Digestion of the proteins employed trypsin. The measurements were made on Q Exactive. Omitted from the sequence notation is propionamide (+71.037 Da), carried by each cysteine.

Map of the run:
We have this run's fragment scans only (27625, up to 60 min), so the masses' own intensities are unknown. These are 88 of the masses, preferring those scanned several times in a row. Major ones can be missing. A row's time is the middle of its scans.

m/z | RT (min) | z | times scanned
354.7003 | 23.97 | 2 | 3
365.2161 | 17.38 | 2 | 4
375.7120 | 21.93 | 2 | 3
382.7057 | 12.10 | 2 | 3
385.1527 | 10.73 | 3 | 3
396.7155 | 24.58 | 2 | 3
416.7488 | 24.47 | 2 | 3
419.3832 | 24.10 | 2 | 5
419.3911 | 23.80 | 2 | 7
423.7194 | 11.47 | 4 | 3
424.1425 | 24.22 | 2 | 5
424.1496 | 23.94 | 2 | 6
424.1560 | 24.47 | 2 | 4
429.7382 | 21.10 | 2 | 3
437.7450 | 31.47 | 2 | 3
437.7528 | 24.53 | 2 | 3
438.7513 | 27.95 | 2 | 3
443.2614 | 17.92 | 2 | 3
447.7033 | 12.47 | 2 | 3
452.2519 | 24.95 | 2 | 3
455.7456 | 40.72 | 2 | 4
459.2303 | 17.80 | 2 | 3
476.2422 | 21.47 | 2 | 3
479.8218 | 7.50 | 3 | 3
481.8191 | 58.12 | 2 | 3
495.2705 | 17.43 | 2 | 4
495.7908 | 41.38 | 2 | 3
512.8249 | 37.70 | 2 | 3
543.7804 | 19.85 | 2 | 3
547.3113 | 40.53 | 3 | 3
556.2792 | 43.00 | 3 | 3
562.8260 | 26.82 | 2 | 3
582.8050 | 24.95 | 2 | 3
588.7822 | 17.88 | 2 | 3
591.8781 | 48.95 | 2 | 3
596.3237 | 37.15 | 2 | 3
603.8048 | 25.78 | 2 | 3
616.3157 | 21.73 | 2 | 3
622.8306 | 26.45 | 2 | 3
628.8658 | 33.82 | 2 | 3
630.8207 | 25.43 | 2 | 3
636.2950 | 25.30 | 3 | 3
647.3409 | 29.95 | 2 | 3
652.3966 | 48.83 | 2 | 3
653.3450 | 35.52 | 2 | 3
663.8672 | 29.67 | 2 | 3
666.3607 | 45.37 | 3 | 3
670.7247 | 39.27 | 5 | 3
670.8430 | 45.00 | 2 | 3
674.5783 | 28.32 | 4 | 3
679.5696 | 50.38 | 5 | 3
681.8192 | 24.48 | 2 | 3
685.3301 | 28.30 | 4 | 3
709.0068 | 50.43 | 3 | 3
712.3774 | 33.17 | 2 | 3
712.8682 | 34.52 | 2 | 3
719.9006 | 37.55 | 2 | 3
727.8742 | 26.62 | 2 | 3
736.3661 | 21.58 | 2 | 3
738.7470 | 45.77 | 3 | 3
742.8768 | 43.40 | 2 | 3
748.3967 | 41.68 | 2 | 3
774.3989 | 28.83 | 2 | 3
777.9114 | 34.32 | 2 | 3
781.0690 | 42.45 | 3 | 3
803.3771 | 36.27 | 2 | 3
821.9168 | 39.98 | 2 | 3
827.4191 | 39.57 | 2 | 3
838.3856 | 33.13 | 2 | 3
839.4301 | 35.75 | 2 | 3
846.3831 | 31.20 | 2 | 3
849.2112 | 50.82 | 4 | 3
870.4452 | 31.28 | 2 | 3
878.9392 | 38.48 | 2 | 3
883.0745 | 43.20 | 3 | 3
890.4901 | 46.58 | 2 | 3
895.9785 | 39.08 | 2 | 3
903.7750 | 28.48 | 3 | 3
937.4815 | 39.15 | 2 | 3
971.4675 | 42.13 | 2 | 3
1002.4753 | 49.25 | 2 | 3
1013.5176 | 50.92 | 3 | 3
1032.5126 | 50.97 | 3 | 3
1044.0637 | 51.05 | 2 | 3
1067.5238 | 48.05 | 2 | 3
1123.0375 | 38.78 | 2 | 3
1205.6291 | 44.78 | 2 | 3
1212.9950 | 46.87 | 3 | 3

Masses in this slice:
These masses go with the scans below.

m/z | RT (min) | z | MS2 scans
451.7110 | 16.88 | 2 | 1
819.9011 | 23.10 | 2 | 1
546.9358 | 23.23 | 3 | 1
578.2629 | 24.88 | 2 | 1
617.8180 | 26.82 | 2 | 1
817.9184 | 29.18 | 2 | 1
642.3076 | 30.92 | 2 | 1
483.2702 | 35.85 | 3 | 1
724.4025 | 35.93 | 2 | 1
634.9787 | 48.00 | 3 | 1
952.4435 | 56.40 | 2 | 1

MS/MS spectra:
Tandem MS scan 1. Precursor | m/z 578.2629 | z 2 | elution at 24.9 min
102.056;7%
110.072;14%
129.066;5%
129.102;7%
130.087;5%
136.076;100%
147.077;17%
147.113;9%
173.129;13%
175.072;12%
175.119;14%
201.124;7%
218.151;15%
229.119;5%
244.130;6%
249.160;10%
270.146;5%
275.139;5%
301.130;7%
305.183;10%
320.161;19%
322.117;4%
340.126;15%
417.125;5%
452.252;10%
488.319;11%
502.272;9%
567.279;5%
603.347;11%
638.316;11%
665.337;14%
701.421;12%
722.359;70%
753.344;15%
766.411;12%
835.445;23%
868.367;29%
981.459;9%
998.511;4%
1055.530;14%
Best match: SSLDDADFSAK
Estimated probability: 99%
Ions assigned: y8 (868.367) | a2 (147.077) | y7 (753.344) | y2 (218.151) | b2 (175.072) | y6 (638.316) | y4 (452.252) | y3 (305.183) | y1 (147.113) | y9 (981.459) | y2-NH3 (201.124) | y1-H2O (129.102) | b3-H2O (270.146) | y5 (567.279) | y1-NH3 (130.087) | int(DDAD) (417.125) | y5-H2O 2+ (275.139)

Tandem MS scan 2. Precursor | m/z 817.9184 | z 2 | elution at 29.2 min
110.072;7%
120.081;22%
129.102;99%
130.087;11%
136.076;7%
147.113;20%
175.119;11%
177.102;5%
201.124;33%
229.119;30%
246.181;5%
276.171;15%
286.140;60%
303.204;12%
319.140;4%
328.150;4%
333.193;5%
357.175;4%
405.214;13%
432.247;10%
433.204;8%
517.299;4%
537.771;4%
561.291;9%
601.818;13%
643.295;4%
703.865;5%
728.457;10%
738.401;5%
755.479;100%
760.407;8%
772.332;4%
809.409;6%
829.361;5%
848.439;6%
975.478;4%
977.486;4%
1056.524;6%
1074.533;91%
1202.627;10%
Best match: DIGFKPETSVEEGVK
Estimated probability: 99%
Ions assigned: y1-H2O (129.102) | b10 (1074.533) | b3 (286.140) | a2 (201.124) | b2 (229.119) | immonium F (120.081) | y1 (147.113) | int(FK) (276.171) | a4 (405.214) | y11 2+ (601.818) | y3 (303.204) | y1-NH3 (130.087) | y11 (1202.627) | y4 (432.247) | y5 (561.291) | b4 (433.204) | y14 2+ (760.407) | y8 (848.439) | b10-H2O (1056.524) | precursor-NH3 2+ (809.409) | y13 2+ (703.865) | int(GFK) (333.193) | y2 (246.181) | y9 (977.486) | int(PET) (328.150) | b10 2+ (537.771) | int(PETSVE) (643.295) | b9 (975.478)

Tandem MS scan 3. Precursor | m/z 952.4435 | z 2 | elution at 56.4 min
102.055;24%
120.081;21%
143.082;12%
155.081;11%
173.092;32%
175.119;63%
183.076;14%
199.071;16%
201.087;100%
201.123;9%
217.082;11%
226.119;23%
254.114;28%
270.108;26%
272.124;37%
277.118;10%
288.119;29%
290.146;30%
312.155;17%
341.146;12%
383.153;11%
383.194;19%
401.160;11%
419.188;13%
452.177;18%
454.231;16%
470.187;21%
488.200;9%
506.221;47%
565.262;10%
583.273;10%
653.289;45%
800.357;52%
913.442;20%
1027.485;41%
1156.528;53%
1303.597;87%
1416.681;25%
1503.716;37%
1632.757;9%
Best match: EAAESLFENLFFSEDR
Estimated probability: 99%
Ions assigned: b2 (201.087) | y10 (1303.597) | y1 (175.119) | y9 (1156.528) | y6 (800.357) | y4 (506.221) | y5 (653.289) | y8 (1027.485) | b3 (272.124) | y12 (1503.716) | a2 (173.092) | y2 (290.146) | int(AES) (288.119) | b3-H2O (254.114) | int(AES-H2O) (270.108) | y11 (1416.681) | a1 (102.055) | immonium F (120.081) | b5-H2O (470.187) | y7 (913.442) | int(ES-H2O) (199.071) | b2-H2O (183.076) | y3 (419.188) | int(AA) (143.082) | b4-H2O (383.153) | int(ES) (217.082) | b6-H2O (583.273) | int(FE) (277.118) | int(SL) (201.123) | b5 (488.200) | y13 (1632.757)

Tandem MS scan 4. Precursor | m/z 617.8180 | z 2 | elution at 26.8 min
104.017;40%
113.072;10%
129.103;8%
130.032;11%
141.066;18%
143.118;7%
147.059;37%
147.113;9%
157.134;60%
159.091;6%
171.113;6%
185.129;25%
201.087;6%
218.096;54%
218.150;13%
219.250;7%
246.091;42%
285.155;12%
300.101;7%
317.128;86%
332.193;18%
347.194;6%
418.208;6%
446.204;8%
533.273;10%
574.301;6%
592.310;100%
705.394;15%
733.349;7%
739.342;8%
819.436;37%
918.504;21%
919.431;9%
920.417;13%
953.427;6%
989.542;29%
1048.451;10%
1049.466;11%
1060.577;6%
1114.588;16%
Best match: CAAVNLPYGGAK
Estimated probability: 99%
Ions assigned: y6 (592.310) | b3 (317.128) | a2 (218.096) | b2 (246.091) | y8 (819.436) | a1 (147.059) | y10 (989.542) | y9 (918.504) | y4 (332.193) | y7 (705.394) | y2 (218.150) | int(AVN) (285.155) | y1 (147.113) | int(PYGGA) (446.204) | y1-H2O (129.103) | int(AV-CO) (143.118) | y11 (1060.577) | int(AV) (171.113)

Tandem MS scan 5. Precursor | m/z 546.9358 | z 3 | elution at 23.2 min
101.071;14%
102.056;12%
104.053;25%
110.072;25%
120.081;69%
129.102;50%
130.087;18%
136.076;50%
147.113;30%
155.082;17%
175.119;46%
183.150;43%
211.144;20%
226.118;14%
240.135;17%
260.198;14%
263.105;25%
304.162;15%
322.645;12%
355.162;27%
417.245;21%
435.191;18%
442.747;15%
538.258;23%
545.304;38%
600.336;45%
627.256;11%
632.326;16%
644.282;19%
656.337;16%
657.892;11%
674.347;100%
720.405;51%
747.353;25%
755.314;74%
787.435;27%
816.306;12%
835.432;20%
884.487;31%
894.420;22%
Best match: MAEHTGQPLEQIER
Estimated probability: 99%
Ions assigned: y5 (674.347) | b7 (755.314) | y1 (175.119) | y4 (545.304) | y7 (884.487) | y6 (787.435) | immonium H (110.072) | immonium M (104.053) | y3 (417.245) | y5-H2O (656.337) | y7 2+ (442.747) | y2 (304.162) | immonium Q (101.071) | immonium E (102.056) | b6 (627.256)

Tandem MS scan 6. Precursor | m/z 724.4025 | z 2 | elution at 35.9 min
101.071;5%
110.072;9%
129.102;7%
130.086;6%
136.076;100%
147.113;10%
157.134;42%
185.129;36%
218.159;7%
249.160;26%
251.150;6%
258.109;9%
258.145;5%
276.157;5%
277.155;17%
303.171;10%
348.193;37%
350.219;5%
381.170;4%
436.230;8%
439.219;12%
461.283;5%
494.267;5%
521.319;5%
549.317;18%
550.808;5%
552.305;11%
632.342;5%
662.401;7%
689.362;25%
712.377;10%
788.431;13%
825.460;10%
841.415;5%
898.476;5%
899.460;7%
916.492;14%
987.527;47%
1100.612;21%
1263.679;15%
Best match: ALYLAQVHLYEK
Estimated probability: 99%
Ions assigned: immonium Y (136.076) | y8 (987.527) | a2 (157.134) | b3 (348.193) | b2 (185.129) | int(LY-CO) (249.160) | y5 (689.362) | y9 (1100.612) | int(LY) (277.155) | y10 (1263.679) | y7 (916.492) | y6 (788.431) | y3 (439.219) | y4 (552.305) | y1 (147.113) | immonium H (110.072) | int(AQVH) (436.230) | y7-NH3 (899.460) | y1-H2O (129.102) | int(HL) (251.150) | y1-NH3 (130.086) | y9 2+ (550.808) | y2-H2O (258.145) | y2 (276.157) | y10 2+ (632.342) | y8 2+ (494.267) | y7-H2O (898.476) | immonium Q (101.071) | int(VHL) (350.219)

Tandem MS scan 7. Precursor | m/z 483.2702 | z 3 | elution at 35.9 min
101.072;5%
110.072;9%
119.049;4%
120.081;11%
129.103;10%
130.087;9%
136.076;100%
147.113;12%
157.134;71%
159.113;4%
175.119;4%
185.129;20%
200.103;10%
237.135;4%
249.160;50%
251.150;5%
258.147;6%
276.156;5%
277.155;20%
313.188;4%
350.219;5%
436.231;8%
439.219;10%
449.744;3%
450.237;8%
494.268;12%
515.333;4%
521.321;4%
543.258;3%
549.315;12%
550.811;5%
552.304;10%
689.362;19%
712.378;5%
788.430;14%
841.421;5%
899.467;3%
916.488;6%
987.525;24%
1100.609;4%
Same neutral mass as scan 6, at another charge and at about the same time. Recurring here: scan 6's y4, y5, y6, y7, y8, y8 2+, y9 and y9 2+.
Best match: ALYLAQVHLYEK
Estimated probability: 99%
Ions assigned: immonium Y (136.076) | a2 (157.134) | int(LY-CO) (249.160) | y8 (987.525) | b2 (185.129) | int(LY) (277.155) | y5 (689.362) | y6 (788.430) | y8 2+ (494.268) | y1 (147.113) | y3 (439.219) | int(AQ) (200.103) | y1-H2O (129.103) | y4 (552.304) | immonium H (110.072) | y1-NH3 (130.087) | int(AQVH) (436.231) | y7-NH3 2+ (450.237) | y7 (916.488) | y2-H2O (258.147) | immonium Q (101.072) | int(HL) (251.150) | y9 2+ (550.811) | y2 (276.156) | int(VHL) (350.219) | int(VH) (237.135) | y9 (1100.609) | int(LAQ) (313.188) | y7-H2O 2+ (449.744) | y7-NH3 (899.467) | int(HLYE) (543.258)

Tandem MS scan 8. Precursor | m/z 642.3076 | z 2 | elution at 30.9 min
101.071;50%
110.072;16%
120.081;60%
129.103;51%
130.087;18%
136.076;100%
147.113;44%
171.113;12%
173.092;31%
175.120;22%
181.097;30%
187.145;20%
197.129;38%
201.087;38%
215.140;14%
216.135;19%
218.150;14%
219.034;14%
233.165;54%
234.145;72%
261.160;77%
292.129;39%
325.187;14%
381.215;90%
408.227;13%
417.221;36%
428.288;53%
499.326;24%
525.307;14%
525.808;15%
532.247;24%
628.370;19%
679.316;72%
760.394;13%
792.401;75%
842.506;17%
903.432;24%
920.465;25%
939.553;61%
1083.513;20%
Best match: AEYQLFDNQR
Estimated probability: 99%
Ions assigned: immonium Y (136.076) | y6 (792.401) | y5 (679.316) | immonium F (120.081) | immonium Q (101.071) | b2 (201.087) | y3 (417.221) | a2 (173.092) | y7 (920.465) | y4 (532.247) | y7-NH3 (903.432) | y1 (175.120) | y8 (1083.513)

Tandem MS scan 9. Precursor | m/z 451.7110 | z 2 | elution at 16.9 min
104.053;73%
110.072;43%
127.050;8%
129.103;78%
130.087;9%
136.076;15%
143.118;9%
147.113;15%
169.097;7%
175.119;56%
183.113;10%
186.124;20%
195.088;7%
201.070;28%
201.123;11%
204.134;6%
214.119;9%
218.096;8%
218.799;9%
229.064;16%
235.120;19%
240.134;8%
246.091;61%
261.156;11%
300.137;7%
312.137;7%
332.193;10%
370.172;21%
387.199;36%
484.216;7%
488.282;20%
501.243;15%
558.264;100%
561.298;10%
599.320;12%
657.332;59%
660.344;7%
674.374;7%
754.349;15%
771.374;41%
Best match: MNVGNPDR
Estimated probability: 99%
Ions assigned: y5 (558.264) | immonium M (104.053) | b2 (246.091) | y6 (657.332) | y1 (175.119) | y7 (771.374) | y3 (387.199) | y3-NH3 (370.172) | int(NV-CO) (186.124) | b2-NH3 (229.064) | y4 (501.243) | y7-NH3 (754.349) | int(NV) (214.119) | a2 (218.096) | y4-NH3 (484.216)

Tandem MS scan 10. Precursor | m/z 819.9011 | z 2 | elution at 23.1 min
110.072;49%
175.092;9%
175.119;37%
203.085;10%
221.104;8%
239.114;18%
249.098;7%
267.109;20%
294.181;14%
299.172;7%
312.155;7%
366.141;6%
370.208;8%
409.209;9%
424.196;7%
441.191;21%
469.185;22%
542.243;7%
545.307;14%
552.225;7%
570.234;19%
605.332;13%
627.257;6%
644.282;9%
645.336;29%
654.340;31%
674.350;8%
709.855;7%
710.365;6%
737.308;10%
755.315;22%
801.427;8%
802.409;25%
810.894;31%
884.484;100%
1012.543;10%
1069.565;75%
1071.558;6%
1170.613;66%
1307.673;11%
Same neutral mass as scan 5, at another charge and at about the same time. Recurring here: that scan's b6, b7, y1, y4, y5 and y7.
Best match: MAEHTGQPLEQIER
Estimated probability: 99%
Ions assigned: y7 (884.484) | y9 (1069.565) | y10 (1170.613) | immonium H (110.072) | y1 (175.119) | precursor-H2O 2+ (810.894) | y11 2+ (654.340) | y11-H2O 2+ (645.336) | b7 (755.315) | b4 (469.185) | a4 (441.191) | int(EH) (267.109) | b5 (570.234) | int(HT) (239.114) | y4 (545.307) | y11 (1307.673) | b2 (203.085) | y8 (1012.543) | b7-H2O (737.308) | a2 (175.092) | int(HT-H2O) (221.104) | y5 (674.350) | y12-H2O 2+ (709.855) | int(HTGQ) (424.196) | a5 (542.243) | int(EH-H2O) (249.098) | b5-H2O (552.225) | b6 (627.257)

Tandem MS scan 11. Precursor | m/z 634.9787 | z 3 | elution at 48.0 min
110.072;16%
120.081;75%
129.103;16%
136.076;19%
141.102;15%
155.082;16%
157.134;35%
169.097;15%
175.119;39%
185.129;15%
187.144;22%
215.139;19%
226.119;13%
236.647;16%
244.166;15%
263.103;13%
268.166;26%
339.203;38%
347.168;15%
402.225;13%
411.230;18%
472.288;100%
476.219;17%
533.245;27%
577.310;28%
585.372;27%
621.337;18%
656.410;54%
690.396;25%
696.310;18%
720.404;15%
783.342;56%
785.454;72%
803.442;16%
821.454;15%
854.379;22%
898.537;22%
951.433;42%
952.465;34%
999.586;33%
Best match: TAHGPILFDPASYWGDR
Estimated probability: 99%
Ions assigned: immonium F (120.081) | y6 (783.342) | y8 (951.433) | y1 (175.119) | b6 (577.310) | y4 (533.245) | int(GPI) (268.166) | b7 (690.396) | y7 (854.379) | immonium Y (136.076) | y5 (696.310) | y8 2+ (476.219) | b2-H2O (155.082) | immonium H (110.072) | y3 (347.168)

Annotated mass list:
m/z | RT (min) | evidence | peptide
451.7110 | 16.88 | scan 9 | MNVGNPDR
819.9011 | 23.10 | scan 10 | MAEHTGQPLEQIER
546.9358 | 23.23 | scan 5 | MAEHTGQPLEQIER
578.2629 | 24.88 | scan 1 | SSLDDADFSAK
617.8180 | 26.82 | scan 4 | CAAVNLPYGGAK
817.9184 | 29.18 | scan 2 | DIGFKPETSVEEGVK
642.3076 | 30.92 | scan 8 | AEYQLFDNQR
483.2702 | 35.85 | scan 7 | ALYLAQVHLYEK
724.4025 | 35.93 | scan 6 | ALYLAQVHLYEK
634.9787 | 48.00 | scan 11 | TAHGPILFDPASYWGDR
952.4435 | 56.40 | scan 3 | EAAESLFENLFFSEDR